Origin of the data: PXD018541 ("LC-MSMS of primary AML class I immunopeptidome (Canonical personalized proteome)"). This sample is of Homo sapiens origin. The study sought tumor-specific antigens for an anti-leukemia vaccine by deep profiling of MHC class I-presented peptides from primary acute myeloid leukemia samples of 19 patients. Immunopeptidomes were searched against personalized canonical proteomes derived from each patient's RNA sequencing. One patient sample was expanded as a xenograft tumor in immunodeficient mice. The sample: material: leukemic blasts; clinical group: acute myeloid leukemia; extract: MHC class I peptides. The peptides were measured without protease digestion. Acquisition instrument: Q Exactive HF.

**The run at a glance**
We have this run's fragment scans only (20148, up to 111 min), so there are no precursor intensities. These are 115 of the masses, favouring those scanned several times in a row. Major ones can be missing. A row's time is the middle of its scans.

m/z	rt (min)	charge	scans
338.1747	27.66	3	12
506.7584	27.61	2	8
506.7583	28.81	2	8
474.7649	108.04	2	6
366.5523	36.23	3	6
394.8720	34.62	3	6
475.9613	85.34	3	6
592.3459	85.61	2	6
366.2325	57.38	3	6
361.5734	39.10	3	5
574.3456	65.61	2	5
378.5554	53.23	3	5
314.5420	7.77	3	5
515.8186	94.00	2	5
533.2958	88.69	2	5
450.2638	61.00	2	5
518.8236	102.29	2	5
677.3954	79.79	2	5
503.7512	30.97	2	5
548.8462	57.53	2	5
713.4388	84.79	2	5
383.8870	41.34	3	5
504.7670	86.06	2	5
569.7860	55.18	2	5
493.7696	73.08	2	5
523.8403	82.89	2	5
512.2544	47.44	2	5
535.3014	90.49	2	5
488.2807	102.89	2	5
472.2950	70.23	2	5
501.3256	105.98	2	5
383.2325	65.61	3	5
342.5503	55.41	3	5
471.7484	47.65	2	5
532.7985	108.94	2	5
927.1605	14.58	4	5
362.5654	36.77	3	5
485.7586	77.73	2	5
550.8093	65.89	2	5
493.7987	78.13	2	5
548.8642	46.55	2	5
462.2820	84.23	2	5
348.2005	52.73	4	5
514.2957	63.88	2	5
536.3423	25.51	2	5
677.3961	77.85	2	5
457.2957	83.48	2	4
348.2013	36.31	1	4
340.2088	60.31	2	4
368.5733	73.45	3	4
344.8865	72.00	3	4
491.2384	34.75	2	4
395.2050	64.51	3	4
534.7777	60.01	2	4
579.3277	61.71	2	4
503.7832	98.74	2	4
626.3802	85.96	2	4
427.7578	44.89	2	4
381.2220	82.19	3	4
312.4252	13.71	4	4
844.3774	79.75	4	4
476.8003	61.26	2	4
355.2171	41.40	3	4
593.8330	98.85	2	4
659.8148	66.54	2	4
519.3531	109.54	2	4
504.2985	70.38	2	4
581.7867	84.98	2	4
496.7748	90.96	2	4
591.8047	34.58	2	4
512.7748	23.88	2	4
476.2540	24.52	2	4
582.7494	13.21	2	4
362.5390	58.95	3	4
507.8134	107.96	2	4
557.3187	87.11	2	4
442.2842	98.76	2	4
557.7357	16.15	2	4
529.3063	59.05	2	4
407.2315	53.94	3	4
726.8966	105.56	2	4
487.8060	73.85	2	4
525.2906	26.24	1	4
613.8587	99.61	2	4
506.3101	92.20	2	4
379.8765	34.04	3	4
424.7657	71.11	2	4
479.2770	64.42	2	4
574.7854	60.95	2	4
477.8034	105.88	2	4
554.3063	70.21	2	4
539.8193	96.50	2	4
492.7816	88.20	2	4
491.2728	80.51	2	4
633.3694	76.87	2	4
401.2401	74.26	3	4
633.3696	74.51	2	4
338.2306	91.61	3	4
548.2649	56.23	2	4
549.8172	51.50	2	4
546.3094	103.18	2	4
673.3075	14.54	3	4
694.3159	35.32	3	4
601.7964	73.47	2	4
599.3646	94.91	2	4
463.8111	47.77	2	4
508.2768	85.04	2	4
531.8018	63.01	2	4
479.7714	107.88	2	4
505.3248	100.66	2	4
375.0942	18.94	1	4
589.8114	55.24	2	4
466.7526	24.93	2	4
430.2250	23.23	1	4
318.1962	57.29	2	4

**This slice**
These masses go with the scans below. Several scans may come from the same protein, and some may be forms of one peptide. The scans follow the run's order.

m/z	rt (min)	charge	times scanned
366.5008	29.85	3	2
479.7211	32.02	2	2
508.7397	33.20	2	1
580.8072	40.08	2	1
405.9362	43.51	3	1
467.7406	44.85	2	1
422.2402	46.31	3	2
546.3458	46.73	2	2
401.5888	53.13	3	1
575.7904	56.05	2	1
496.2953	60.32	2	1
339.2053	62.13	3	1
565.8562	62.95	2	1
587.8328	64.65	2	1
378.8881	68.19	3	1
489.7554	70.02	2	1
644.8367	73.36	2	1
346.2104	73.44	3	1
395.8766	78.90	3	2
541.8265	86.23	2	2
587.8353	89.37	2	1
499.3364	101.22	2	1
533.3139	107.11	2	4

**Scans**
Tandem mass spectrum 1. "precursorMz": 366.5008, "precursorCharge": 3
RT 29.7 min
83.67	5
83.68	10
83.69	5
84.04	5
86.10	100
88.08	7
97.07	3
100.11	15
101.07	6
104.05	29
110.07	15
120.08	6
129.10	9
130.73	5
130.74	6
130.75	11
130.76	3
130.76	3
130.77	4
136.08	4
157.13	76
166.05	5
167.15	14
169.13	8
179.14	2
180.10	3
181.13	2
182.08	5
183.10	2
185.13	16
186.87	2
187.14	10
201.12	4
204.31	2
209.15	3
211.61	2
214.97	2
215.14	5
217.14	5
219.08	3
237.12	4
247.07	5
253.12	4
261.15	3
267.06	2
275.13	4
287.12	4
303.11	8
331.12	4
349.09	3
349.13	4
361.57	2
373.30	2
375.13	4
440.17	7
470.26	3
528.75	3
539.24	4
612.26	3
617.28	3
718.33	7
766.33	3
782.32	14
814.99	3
Fragment annotation: {"y(1) +M[Oxidation]": 166.05, "y(2) +H": 303.11, "y(3) +H": 440.17, "y(4) +V": 539.24, "y(6) +DQ": 782.32, "b(2) +AL": 185.13, "y(6)-CH4SO": 718.33, "a(2)": 157.13, "int MD-CO": 219.08, "int MD": 247.07, "int HH": 275.13, "int MDQ": 375.13, "Imm-Q-NH3": 84.04, "Imm-L/I": 86.10, "Imm-Q": 101.07, "Imm-M": 104.05, "Imm-H": 110.07}
Proposed sequence: ALMDQVHHM[Oxidation]
Certainty: high, 99%
Other candidates: none found

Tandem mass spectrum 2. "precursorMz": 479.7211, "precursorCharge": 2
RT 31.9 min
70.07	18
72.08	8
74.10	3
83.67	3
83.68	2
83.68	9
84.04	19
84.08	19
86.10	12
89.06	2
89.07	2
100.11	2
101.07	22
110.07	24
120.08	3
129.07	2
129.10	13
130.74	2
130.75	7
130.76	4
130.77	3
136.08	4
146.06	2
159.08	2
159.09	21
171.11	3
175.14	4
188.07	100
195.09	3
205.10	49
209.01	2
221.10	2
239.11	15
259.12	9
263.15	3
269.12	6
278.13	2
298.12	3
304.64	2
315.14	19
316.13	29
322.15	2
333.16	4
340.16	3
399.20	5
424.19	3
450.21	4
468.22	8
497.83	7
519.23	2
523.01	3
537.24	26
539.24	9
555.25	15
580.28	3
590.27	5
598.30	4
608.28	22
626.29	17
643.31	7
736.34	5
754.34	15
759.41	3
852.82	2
Fragment annotation: {"y(1) +W": 205.10, "y(2) +Q": 333.16, "b(2) +HT": 239.11, "b(3) +T": 340.16, "b(4) +Q": 468.22, "b(5) +S": 555.25, "b(5)^2+": 278.13, "b(6) +A": 626.29, "b(7) +Q": 754.34, "y(2)-H2O": 315.14, "y(2)-NH3": 316.13, "b(2)-H2O": 221.10, "b(3)-H2O": 322.15, "b(4)-H2O": 450.21, "b(5)-H2O": 537.24, "b(5)-H2O^2+": 269.12, "b(6)-H2O": 608.28, "b(6)-H2O^2+": 304.64, "b(7)-H2O": 736.34, "a(6)": 598.30, "int SA": 159.08, "Imm-Q-NH3": 84.04, "Imm-Q": 101.07, "Imm-H": 110.07, "Imm-W": 159.09}
Proposed sequence: HTTQSAQW
Certainty: high, 99%
Other candidates: none found

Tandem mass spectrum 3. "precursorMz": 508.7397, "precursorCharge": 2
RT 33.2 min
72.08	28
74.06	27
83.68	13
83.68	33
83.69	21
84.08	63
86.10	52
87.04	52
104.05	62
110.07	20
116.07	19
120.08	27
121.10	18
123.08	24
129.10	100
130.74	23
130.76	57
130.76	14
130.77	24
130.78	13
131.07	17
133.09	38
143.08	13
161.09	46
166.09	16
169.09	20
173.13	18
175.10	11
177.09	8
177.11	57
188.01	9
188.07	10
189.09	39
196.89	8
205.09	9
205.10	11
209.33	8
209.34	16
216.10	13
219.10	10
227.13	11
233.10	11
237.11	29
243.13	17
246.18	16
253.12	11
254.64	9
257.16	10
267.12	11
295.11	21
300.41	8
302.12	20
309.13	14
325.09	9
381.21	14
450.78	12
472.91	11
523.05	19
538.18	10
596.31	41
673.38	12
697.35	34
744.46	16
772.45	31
Fragment annotation: {"y(1) +F": 166.09, "y(2) +S": 253.12, "y(3) +K": 381.21, "y(5) +SQ": 596.31, "y(6) +T": 697.35, "b(2) +TS": 189.09, "b(3)-H2O": 302.12, "a(1)": 74.06, "a(2)": 161.09, "Imm-K-NH3": 84.08, "Imm-M": 104.05, "Imm-F": 120.08}
Proposed sequence: TSMTSQKSF
Certainty: high, 99%
Other candidates: none found

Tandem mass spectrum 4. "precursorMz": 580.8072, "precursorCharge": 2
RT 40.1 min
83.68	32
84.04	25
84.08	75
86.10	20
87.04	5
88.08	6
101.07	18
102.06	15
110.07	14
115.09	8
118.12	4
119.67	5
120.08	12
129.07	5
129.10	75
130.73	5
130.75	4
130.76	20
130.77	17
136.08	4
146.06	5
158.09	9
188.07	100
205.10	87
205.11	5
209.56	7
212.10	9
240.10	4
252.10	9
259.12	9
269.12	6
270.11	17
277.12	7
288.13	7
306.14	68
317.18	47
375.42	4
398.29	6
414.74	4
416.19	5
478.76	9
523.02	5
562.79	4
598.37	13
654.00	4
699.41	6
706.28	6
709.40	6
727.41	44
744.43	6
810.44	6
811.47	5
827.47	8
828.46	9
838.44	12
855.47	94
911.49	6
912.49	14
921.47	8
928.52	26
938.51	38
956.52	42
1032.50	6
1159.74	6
Fragment annotation: {"y(1) +W": 205.10, "y(2) +T": 306.14, "b(3) +KLR": 398.29, "b(5) +AE": 598.37, "b(6) +E": 727.41, "b(7) +Q": 855.47, "b(8) +T": 956.52, "b(8)^2+": 478.76, "y(2)-H2O": 288.13, "y(3)-H2O": 416.19, "b(6)-H2O": 709.40, "b(7)-NH3": 838.44, "b(8)-H2O": 938.51, "a(6)": 699.41, "a(7)": 827.47, "a(8)": 928.52, "Imm-E-H2O": 84.04, "Imm-K-NH3": 84.08, "Imm-L/I": 86.10, "Imm-Q": 101.07, "Imm-E": 102.06}
Proposed sequence: KLRAEEQTW
Certainty: fairly high, 95%
Other candidates: none found

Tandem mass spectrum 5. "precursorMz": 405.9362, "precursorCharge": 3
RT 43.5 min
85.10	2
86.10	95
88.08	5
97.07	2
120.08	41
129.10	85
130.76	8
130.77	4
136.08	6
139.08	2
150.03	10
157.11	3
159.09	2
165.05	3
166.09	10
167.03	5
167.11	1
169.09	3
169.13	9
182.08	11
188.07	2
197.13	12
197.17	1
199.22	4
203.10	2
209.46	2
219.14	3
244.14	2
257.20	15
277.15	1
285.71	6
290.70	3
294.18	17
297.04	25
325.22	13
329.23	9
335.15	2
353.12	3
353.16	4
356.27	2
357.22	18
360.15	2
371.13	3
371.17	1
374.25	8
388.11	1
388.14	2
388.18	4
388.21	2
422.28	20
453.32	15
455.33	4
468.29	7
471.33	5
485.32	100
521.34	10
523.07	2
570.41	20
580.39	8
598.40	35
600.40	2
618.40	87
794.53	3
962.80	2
Fragment annotation: {"y(1) +F": 166.09, "y(2) +K": 294.18, "y(3) +K": 422.28, "y(4) +V": 521.34, "y(5) +P": 618.40, "b(2) +RS": 244.14, "b(3) +I": 357.22, "b(4) +K": 485.32, "b(5) +I": 598.40, "b(7) +PV": 794.53, "y(2)-NH3": 277.15, "b(4)-NH3": 468.29, "b(5)-H2O": 580.39, "b(5)-H2O^2+": 290.70, "a(3)": 329.23, "a(5)": 570.41, "int PV-CO": 169.13, "int PV": 197.13, "int KK": 257.20, "int PVK": 325.22, "int VKK": 356.27, "int PVKK": 453.32, "Imm-L/I": 86.10, "Imm-F": 120.08}
Proposed sequence: RSIKIPVKKF
Certainty: high, 99%
Other candidates: none found

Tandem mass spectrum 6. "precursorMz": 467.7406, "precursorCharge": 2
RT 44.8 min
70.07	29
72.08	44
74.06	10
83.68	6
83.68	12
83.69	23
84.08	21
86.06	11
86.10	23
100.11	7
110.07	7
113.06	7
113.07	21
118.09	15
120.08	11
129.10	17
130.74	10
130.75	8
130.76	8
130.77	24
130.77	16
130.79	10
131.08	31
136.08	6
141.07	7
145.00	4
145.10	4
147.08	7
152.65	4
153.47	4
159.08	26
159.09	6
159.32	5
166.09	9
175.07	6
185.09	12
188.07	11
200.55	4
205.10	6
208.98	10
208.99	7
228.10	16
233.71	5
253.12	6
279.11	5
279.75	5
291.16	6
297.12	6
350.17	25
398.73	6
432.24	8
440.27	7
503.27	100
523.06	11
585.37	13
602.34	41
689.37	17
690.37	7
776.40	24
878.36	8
Fragment annotation: {"y(1) +W": 205.10, "y(3) +RA": 432.24, "y(4) +A": 503.27, "y(5) +V": 602.34, "y(6) +S": 689.37, "y(7) +S": 776.40, "b(2) +GT": 159.08, "b(2)-H2O": 141.07, "b(3)-H2O": 228.10, "a(2)": 131.08, "Imm-V": 72.08, "Imm-T": 74.06, "Imm-W": 159.09}
Proposed sequence: GTSSVARAW
Certainty: high, 99%
Other candidates: none found

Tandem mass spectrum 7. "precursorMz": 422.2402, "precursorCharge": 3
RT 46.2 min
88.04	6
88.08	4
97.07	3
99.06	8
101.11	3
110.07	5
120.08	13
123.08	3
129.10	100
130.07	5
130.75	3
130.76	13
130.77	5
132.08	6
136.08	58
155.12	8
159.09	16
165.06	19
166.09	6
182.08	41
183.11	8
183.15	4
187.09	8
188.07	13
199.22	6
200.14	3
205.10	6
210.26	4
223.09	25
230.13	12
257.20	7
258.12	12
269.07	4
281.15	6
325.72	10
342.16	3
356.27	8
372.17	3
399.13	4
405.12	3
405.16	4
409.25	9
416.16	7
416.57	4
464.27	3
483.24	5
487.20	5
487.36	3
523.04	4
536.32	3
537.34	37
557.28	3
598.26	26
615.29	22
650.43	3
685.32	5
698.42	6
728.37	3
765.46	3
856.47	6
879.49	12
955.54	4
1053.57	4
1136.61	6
Fragment annotation: {"y(1) +Y": 182.08, "y(2) +V": 281.15, "y(3) +K": 409.25, "y(4) +K": 537.34, "y(5) +I": 650.43, "y(5)^2+": 325.72, "y(6) +D": 765.46, "y(7) +N": 879.49, "y(9) +AW": 1136.61, "b(2) +KA": 200.14, "b(5) +WND": 615.29, "b(6) +I": 728.37, "b(7) +K": 856.47, "b(2)-NH3": 183.11, "b(4)-NH3": 483.24, "b(5)-NH3": 598.26, "a(1)": 101.11, "p-NH3^3+": 416.57, "int AW-CO": 230.13, "int KK": 257.20, "int AW": 258.12, "int KKV": 356.27, "int AWN": 372.17, "int WND": 416.16, "int AWND": 487.20, "Imm-D": 88.04, "Imm-Y": 136.08, "Imm-W": 159.09}
Proposed sequence: KAWNDIKKVY
Certainty: high, 99%
Other candidates: none found

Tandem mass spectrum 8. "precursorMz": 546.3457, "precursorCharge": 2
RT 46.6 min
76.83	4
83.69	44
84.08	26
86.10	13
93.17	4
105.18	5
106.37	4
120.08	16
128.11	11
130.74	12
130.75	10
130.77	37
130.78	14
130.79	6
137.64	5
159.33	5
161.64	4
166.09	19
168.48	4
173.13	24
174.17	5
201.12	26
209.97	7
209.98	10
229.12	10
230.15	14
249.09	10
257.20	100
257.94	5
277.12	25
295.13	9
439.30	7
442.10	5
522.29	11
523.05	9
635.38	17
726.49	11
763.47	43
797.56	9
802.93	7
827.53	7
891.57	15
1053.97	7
Fragment annotation: {"y(1) +F": 166.09, "y(2) +E": 295.13, "y(4) +KV": 522.29, "y(5) +I": 635.38, "y(6) +K": 763.47, "y(7) +K": 891.57, "b(2) +VT": 201.12, "b(7)": 797.56, "y(2)-H2O": 277.12, "b(4)-H2O": 439.30, "a(2)": 173.13, "Imm-K-NH3": 84.08, "Imm-L/I": 86.10, "Imm-F": 120.08}
Proposed sequence: VTKKIKVEF
Certainty: fairly high, 90%
Other candidates: SIKKKVLEF - very low, 5%

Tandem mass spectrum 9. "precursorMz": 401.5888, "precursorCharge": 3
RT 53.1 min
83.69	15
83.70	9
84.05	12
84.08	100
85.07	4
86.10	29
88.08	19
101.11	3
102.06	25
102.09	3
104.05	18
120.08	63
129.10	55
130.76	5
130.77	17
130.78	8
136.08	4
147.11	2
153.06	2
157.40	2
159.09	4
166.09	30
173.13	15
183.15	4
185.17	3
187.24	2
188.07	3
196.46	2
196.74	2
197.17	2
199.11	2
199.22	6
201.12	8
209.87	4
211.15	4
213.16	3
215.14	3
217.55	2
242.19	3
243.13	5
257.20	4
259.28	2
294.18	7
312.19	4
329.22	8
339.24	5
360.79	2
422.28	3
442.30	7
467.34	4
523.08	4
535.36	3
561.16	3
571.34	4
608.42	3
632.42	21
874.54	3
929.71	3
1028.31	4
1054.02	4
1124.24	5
Fragment annotation: {"y(1) +F": 166.09, "y(2) +K": 294.18, "y(3) +K": 422.28, "y(4) +L": 535.36, "y(5) +P": 632.42, "y(7) +IE": 874.54, "b(3) +KTV": 329.22, "b(4) +I": 442.30, "b(5) +E": 571.34, "b(3)-NH3": 312.19, "a(1)": 101.11, "int PLK": 339.24, "int PLKK": 467.34, "Imm-E-H2O": 84.05, "Imm-K-NH3": 84.08, "Imm-L/I": 86.10, "Imm-E": 102.06, "Imm-F": 120.08}
Proposed sequence: KTVIEPLKKF
Certainty: high, 99%
Other candidates: none found

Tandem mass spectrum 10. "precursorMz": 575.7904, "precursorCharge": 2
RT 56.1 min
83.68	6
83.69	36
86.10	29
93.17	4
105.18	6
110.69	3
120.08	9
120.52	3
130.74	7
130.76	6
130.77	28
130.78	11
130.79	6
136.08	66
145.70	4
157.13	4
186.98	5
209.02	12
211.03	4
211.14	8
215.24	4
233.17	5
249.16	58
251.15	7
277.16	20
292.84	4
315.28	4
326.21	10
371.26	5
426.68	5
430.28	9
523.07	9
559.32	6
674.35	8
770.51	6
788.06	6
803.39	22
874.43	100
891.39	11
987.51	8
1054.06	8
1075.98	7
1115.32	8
Fragment annotation: {"y(4)": 430.28, "y(5) +E": 559.32, "y(6) +D": 674.35, "y(7) +E": 803.39, "y(8) +A": 874.43, "y(9) +L": 987.51, "b(2) +YL": 277.16, "a(2)": 249.16, "Imm-L/I": 86.10, "Imm-Y": 136.08}
Proposed sequence: YLAEDELRAA
Certainty: high, 99%
Other candidates: none found

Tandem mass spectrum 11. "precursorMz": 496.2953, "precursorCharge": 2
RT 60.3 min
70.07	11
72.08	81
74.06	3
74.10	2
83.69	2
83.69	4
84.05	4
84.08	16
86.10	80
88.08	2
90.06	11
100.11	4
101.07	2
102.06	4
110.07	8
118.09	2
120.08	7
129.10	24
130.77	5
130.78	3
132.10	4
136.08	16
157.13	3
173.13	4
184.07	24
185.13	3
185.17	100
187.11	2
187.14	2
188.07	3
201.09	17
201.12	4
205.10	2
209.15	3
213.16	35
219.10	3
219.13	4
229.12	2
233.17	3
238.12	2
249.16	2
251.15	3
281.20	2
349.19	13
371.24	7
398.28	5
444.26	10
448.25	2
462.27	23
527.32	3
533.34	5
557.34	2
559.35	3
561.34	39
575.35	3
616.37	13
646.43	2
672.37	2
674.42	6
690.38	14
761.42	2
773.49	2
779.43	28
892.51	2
Fragment annotation: {"y(1) +A": 90.06, "y(2) +E": 219.10, "y(5) +KLV": 559.35, "y(6) +G": 616.37, "y(7) +Y": 779.43, "b(2) +VL": 213.16, "b(5) +YGK": 561.34, "b(6) +L": 674.42, "b(7) +V": 773.49, "y(2)-H2O": 201.09, "y(7)-H2O": 761.42, "a(2)": 185.17, "a(5)": 533.34, "a(6)": 646.43, "int VE-CO": 201.12, "int VE": 229.12, "int YGK": 349.19, "int GKLV": 398.28, "int LYGK": 462.27, "Imm-V": 72.08, "Imm-E-H2O": 84.05, "Imm-K-NH3": 84.08, "Imm-L/I": 86.10, "Imm-E": 102.06, "Imm-Y": 136.08}
Proposed sequence: VLYGKLVEA
Certainty: high, 99%
Other candidates: none found

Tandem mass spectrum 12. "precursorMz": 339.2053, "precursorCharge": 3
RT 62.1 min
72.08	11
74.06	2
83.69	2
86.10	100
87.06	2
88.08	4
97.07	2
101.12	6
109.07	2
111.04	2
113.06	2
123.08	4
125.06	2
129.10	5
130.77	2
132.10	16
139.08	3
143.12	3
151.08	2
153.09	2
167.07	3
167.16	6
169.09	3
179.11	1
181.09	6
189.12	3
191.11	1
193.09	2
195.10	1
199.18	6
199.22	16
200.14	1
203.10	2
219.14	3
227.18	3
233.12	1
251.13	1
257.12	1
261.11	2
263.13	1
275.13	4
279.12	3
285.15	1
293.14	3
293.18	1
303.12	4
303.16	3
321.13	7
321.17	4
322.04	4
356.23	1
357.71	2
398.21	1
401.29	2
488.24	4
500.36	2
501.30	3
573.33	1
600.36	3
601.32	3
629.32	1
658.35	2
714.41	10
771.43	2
Fragment annotation: {"y(1) +L": 132.10, "y(2) +G": 189.12, "b(2) +IL": 227.18, "b(4) +HH": 501.30, "b(5) +V": 600.36, "b(6) +N": 714.41, "b(6)^2+": 357.71, "a(2)": 199.18, "int HH": 275.13, "int HHVN": 488.24, "Imm-V": 72.08, "Imm-L/I": 86.10, "Imm-N": 87.06}
Proposed sequence: ILHHVNIGL
Certainty: fairly high, 85%
Other candidates: none found

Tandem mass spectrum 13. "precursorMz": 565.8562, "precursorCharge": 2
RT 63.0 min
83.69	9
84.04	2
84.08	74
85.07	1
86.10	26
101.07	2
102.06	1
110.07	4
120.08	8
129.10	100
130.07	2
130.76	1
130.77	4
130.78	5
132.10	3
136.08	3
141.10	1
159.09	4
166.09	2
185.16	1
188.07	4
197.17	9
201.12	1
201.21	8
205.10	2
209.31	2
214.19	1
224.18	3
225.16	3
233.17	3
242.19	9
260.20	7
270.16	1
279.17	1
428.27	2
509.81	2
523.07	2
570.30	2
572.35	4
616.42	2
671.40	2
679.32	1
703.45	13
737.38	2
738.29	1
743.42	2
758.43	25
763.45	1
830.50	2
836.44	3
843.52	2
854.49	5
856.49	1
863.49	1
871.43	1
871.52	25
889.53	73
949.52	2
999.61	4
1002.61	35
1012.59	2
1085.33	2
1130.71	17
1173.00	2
Fragment annotation: {"y(1) +L": 132.10, "y(2) +K": 260.20, "y(5) +RSL": 616.42, "y(6) +S": 703.45, "y(7) +W": 889.53, "y(8) +L": 1002.61, "b(2) +KL": 242.19, "b(3) +W": 428.27, "b(5) +SR": 671.40, "b(6) +S": 758.43, "b(7) +L": 871.52, "b(8) +K": 999.61, "b(2)-H2O": 224.18, "b(2)-NH3": 225.16, "b(7)-NH3": 854.49, "a(2)": 214.19, "a(7)": 843.52, "p": 1130.71, "int SL": 201.12, "Imm-K-NH3": 84.08, "Imm-L/I": 86.10, "Imm-W": 159.09}
Proposed sequence: KLWSRSLKL
Certainty: high, 99%
Other candidates: none found

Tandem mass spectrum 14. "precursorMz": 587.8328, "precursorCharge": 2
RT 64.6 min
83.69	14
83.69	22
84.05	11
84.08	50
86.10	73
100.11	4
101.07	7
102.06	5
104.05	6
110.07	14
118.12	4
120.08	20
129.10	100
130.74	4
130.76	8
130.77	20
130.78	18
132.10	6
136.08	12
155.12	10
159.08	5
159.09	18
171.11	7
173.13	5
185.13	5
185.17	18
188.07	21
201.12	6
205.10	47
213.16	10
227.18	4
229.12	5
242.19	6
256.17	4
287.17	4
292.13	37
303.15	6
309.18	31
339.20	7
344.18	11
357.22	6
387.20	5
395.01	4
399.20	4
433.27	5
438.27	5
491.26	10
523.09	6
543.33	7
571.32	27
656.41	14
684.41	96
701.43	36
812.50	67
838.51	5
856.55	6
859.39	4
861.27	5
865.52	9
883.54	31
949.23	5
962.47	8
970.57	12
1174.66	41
Fragment annotation: {"y(1) +W": 205.10, "y(2) +S": 292.13, "y(4) +KA": 491.26, "b(3) +RTE": 387.20, "b(5) +AI": 571.32, "b(6) +L": 684.41, "b(7) +K": 812.50, "b(8) +A": 883.54, "b(9) +S": 970.57, "b(8)-H2O": 865.52, "b(8)-H2O^2+": 433.27, "a(5)": 543.33, "a(6)": 656.41, "p": 1174.66, "int AS": 159.08, "int AI": 185.13, "int IL": 227.18, "int LK": 242.19, "int KAS": 287.17, "Imm-E-H2O": 84.05, "Imm-K-NH3": 84.08, "Imm-L/I": 86.10, "Imm-E": 102.06, "Imm-W": 159.09}
Proposed sequence: RTEAILKASW
Certainty: high, 99%
Other candidates: none found

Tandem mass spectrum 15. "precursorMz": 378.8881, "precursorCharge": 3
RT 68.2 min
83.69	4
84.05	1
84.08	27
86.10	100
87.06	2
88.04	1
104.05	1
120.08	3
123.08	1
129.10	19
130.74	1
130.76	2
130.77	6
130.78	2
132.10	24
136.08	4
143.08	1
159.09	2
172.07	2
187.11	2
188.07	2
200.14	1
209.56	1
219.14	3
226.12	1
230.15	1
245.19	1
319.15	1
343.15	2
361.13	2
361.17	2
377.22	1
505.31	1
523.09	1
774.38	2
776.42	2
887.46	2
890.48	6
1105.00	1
Fragment annotation: {"y(1) +L": 132.10, "y(2) +L": 245.19, "b(2) +KT": 230.15, "b(3) +F": 377.22, "b(4) +K": 505.31, "b(7) +DVG": 776.42, "b(8) +N": 890.48, "int GN": 172.07, "Imm-K-NH3": 84.08, "Imm-L/I": 86.10, "Imm-N": 87.06, "Imm-D": 88.04, "Imm-F": 120.08}
Proposed sequence: KTFKDVGNLL
Certainty: high, 99%
Other candidates: none found

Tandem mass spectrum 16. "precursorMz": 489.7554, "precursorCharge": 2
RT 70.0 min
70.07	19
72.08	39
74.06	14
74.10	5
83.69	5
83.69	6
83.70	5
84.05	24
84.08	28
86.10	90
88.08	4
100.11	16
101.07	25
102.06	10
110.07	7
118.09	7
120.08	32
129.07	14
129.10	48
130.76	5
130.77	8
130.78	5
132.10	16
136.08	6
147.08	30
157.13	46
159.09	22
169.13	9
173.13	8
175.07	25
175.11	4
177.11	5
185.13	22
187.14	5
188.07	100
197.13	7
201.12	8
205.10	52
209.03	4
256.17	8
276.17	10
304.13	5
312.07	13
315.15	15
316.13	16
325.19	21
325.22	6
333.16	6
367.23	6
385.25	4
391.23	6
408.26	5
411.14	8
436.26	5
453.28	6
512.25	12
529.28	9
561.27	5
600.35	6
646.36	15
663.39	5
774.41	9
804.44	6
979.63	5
Fragment annotation: {"y(1) +W": 205.10, "y(2) +Q": 333.16, "y(4) +PV": 529.28, "y(6) +FK": 804.44, "b(2) +SS": 175.07, "b(6)": 646.36, "b(7) +Q": 774.41, "y(2)-H2O": 315.15, "y(2)-NH3": 316.13, "y(4)-NH3": 512.25, "b(3)-H2O": 304.13, "a(2)": 147.08, "int PVQ": 325.19, "int KPV": 325.22, "int KPVQ": 453.28, "Imm-P": 70.07, "Imm-V": 72.08, "Imm-Q-NH3": 84.05, "Imm-K-NH3": 84.08, "Imm-Q": 101.07, "Imm-F": 120.08, "Imm-W": 159.09}
Proposed sequence: SSFKPVQW
Certainty: high, 98%
Other candidates: none found

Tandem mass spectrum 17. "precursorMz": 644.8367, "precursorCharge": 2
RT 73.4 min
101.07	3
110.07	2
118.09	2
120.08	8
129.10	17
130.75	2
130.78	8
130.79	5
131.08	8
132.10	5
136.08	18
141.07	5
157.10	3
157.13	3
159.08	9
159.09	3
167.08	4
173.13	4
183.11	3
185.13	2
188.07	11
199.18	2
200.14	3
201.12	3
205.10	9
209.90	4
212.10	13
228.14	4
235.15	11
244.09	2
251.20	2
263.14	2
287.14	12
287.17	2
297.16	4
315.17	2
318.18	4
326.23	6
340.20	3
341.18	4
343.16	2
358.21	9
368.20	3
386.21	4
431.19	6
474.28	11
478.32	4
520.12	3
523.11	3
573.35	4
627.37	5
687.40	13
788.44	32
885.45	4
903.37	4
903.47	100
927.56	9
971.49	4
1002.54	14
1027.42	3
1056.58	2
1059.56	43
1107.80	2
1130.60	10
Fragment annotation: {"y(1) +W": 205.10, "y(2) +I": 318.18, "y(3) +R": 474.28, "y(4) +V": 573.35, "y(5) +N": 687.40, "y(6) +T": 788.44, "y(7) +D": 903.47, "y(8) +V": 1002.54, "y(9) +G": 1059.56, "y(10) +A": 1130.60, "b(2) +AS": 159.08, "b(4) +AG": 287.14, "b(5) +V": 386.21, "b(10)": 971.49, "y(7)-H2O": 885.45, "b(2)-H2O": 141.07, "b(3)-H2O": 212.10, "b(5)-H2O": 368.20, "a(2)": 131.08, "a(5)": 358.21, "int GV-CO": 129.10, "int GV": 157.10, "int AGV": 228.14, "int TNV-H2O": 297.16, "int TNV": 315.17, "int AGVD": 343.16, "Imm-W": 159.09}
Proposed sequence: ASAGVDTNVRIW
Certainty: high, 99%
Other candidates: none found

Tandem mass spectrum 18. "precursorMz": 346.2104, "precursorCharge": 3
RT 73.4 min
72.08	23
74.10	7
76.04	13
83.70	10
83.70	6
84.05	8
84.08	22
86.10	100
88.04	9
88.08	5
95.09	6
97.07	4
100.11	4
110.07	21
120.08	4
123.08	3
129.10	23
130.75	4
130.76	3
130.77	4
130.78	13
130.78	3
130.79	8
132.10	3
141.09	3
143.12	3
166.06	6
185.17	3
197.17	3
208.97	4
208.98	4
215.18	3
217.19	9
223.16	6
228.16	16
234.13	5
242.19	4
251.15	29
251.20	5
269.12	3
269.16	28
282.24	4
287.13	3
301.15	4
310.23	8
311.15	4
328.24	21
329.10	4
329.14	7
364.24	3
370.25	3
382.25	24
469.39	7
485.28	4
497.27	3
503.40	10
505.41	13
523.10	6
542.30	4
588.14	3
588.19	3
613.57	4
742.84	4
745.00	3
Fragment annotation: {"y(1) +I": 132.10, "y(2) +H": 269.16, "y(3) +L": 382.25, "b(2) +KL": 242.19, "b(3) +Q": 370.25, "b(4) +D": 485.28, "b(5) +G": 542.30, "y(2)-H2O": 251.15, "y(3)-H2O": 364.24, "Imm-Q-NH3": 84.05, "Imm-K-NH3": 84.08, "Imm-L/I": 86.10, "Imm-D": 88.04, "Imm-H": 110.07}
Proposed sequence: KLQDGLLHI
Certainty: high, 99%
Other candidates: none found

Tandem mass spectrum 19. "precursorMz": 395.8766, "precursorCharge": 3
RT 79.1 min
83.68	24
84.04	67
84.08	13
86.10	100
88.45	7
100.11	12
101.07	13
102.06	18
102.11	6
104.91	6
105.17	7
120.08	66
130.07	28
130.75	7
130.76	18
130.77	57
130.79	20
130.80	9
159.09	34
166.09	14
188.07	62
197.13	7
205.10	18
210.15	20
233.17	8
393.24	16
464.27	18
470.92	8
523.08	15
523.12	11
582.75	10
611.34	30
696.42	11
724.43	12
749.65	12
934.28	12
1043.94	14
Fragment annotation: {"y(1) +W": 205.10, "b(3) +RVH": 393.24, "b(4) +A": 464.27, "b(5) +F": 611.34, "b(6) +L": 724.43, "b(2)-NH3^2+": 120.08, "Imm-E-H2O": 84.04, "Imm-L/I": 86.10, "Imm-Q": 101.07, "Imm-E": 102.06, "Imm-W": 159.09}
Proposed sequence: RVHAFLEQW
Certainty: high, 99%
Other candidates: none found

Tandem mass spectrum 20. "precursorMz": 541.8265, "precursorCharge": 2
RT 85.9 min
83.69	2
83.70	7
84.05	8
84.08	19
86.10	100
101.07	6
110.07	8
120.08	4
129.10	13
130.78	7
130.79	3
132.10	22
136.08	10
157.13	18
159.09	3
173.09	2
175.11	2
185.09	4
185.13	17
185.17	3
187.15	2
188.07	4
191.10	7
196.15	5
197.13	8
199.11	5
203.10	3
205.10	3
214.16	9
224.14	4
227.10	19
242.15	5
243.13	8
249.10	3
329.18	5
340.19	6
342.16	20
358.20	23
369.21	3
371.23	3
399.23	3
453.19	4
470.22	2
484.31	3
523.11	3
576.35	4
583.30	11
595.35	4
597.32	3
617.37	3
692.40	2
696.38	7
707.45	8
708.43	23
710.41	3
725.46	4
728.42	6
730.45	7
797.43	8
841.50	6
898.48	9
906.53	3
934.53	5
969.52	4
Fragment annotation: {"y(1) +L": 132.10, "y(3) +PE": 358.20, "y(6) +KEL": 728.42, "y(7) +I": 841.50, "b(2) +QL": 242.15, "b(6)": 725.46, "y(2)-H2O": 243.13, "y(3)-H2O": 340.19, "y(6)-H2O": 710.41, "b(2)-H2O": 224.14, "b(5)-NH3": 595.35, "b(6)-H2O": 707.45, "b(6)-NH3": 708.43, "b(8)-NH3": 934.53, "a(1)": 101.07, "a(2)": 214.16, "int PE-CO": 199.11, "int PE": 227.10, "int IKE": 371.23, "int LIKE": 484.31, "Imm-E-H2O": 84.05, "Imm-K-NH3": 84.08, "Imm-L/I": 86.10}
Proposed sequence: QLIKELPEL
Certainty: high, 98%
Other candidates: none found

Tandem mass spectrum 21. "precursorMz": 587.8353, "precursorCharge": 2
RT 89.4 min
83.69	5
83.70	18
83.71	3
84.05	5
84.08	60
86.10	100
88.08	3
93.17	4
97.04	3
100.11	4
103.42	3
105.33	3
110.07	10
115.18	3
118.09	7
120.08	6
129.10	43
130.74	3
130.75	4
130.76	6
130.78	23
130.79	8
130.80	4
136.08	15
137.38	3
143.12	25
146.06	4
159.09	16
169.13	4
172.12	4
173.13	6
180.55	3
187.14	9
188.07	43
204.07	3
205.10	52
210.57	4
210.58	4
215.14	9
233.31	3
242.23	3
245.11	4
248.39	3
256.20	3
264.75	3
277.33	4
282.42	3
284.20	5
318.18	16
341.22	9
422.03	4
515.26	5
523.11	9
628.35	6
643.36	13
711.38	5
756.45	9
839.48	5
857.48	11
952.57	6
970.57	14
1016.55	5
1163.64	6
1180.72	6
Fragment annotation: {"y(1) +W": 205.10, "y(2) +L": 318.18, "b(5)": 643.36, "b(6) +I": 756.45, "b(7) +T": 857.48, "b(8) +L": 970.57, "b(7)-H2O": 839.48, "b(8)-H2O": 952.57, "int TLYH": 515.26, "Imm-K-NH3": 84.08, "Imm-L/I": 86.10, "Imm-H": 110.07, "Imm-Y": 136.08, "Imm-W": 159.09}
Proposed sequence: KTLYHITLW
Certainty: high, 98%
Other candidates: none found

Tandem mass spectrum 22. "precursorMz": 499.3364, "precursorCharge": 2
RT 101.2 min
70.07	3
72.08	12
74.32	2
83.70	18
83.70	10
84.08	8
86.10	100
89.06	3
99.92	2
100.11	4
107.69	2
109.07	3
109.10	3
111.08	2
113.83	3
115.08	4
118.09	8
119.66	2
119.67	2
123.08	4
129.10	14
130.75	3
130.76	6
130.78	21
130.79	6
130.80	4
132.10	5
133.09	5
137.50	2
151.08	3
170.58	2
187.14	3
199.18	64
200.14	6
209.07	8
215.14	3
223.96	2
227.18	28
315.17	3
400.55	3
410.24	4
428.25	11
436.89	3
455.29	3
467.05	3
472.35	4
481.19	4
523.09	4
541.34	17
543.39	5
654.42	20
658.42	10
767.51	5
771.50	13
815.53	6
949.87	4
Fragment annotation: {"y(1) +V": 118.09, "y(4) +KLL": 472.35, "y(5) +A": 543.39, "y(6) +D": 658.42, "y(7) +L": 771.50, "b(2) +LL": 227.18, "b(4) +LD": 455.29, "b(6) +AK": 654.42, "b(7) +L": 767.51, "a(2)": 199.18, "int AK": 200.14, "int DAK": 315.17, "int LDAK": 428.25, "Imm-V": 72.08, "Imm-K-NH3": 84.08, "Imm-L/I": 86.10}
Proposed sequence: LLLDAKLLV
Certainty: high, 99%
Other candidates: none found

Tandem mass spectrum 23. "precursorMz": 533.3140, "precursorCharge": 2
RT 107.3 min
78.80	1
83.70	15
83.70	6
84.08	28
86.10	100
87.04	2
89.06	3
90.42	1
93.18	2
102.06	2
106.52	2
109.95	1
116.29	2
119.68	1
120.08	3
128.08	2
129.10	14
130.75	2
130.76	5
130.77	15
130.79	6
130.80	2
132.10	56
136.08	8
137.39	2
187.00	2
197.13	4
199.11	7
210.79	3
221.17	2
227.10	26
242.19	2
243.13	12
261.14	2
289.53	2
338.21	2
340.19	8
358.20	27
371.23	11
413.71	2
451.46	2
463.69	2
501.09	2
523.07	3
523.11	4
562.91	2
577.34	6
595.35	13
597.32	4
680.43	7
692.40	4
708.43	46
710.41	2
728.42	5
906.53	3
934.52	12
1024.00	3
Against scan 20, the neutral mass is about 17.03 Da lighter. Shared peaks include scan 20's y(1), y(3) and y(6). Shifted by that mass: that scan's b(6) to 708.43.
Fragment annotation: {"y(1) +L": 132.10, "y(2) +E": 261.14, "y(3) +P": 358.20, "y(6) +KEL": 728.42, "b(3) +[Gln->pyro-Glu]-QLI": 338.21, "b(5) +KE": 595.35, "b(6) +L": 708.43, "b(8) +PE": 934.52, "y(2)-H2O": 243.13, "y(3)-H2O": 340.19, "y(6)-H2O": 710.41, "b(5)-H2O": 577.34, "a(2)": 197.13, "a(6)": 680.43, "a(8)": 906.53, "int PE-CO": 199.11, "int PE": 227.10, "int IK": 242.19, "int IKE": 371.23, "Imm-K-NH3": 84.08, "Imm-L/I": 86.10, "Imm-E": 102.06}
Proposed sequence: [Gln->pyro-Glu]-QLIKELPEL
Certainty: high, 99%
Other candidates: none found

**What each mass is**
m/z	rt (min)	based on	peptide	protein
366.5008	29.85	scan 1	ALMDQVHHM[Oxidation]	S100PBP
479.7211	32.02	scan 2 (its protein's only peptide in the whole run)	HTTQSAQW	MTA2 (rests on one peptide)
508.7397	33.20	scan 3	TSMTSQKSF	TACC1
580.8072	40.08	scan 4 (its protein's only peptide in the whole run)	KLRAEEQTW	GGNBP2 (rests on one peptide)
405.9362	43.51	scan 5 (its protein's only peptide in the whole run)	RSIKIPVKKF	LYSMD3 (rests on one peptide)
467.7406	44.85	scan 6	GTSSVARAW	SLC7A1 (or a close relative)
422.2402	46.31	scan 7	KAWNDIKKVY	RPL4
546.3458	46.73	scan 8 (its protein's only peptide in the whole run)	VTKKIKVEF	PDZD8 (rests on one peptide)
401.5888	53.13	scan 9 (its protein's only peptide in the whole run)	KTVIEPLKKF	BIN3 (rests on one peptide)
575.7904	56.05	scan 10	YLAEDELRAA	GP1BB
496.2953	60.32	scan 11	VLYGKLVEA	WRN
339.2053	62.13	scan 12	ILHHVNIGL	ASCC3
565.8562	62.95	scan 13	KLWSRSLKL	DIP2A (or a close relative)
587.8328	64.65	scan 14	RTEAILKASW	NBAS
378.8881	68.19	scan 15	KTFKDVGNLL	SMC4
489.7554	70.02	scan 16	SSFKPVQW	WRN
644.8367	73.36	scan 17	ASAGVDTNVRIW	CHAF1B
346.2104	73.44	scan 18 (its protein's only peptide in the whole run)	KLQDGLLHI	TIMP1 (rests on one peptide)
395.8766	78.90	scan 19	RVHAFLEQW	SMARCC1 (or a close relative)
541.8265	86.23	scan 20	QLIKELPEL	PDCD6IP
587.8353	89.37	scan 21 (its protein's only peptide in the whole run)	KTLYHITLW	ERG28 (rests on one peptide)
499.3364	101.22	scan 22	LLLDAKLLV	NBAS
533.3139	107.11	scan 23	[Gln->pyro-Glu]-QLIKELPEL	PDCD6IP

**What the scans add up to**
- Scans 11 and 16: 2 peptides of Bifunctional 3'-5' exonuclease/ATP-dependent helicase WRN (WRN, Q14191). These scans cover residues 547-554 and 1155-1163 of its 1432 residues.
- Scans 14 and 22: 2 peptides of NBAS subunit of NRZ tethering complex (NBAS, A2RRP1). These scans cover residues 2131-2140 and 2293-2301 of its 2371 residues.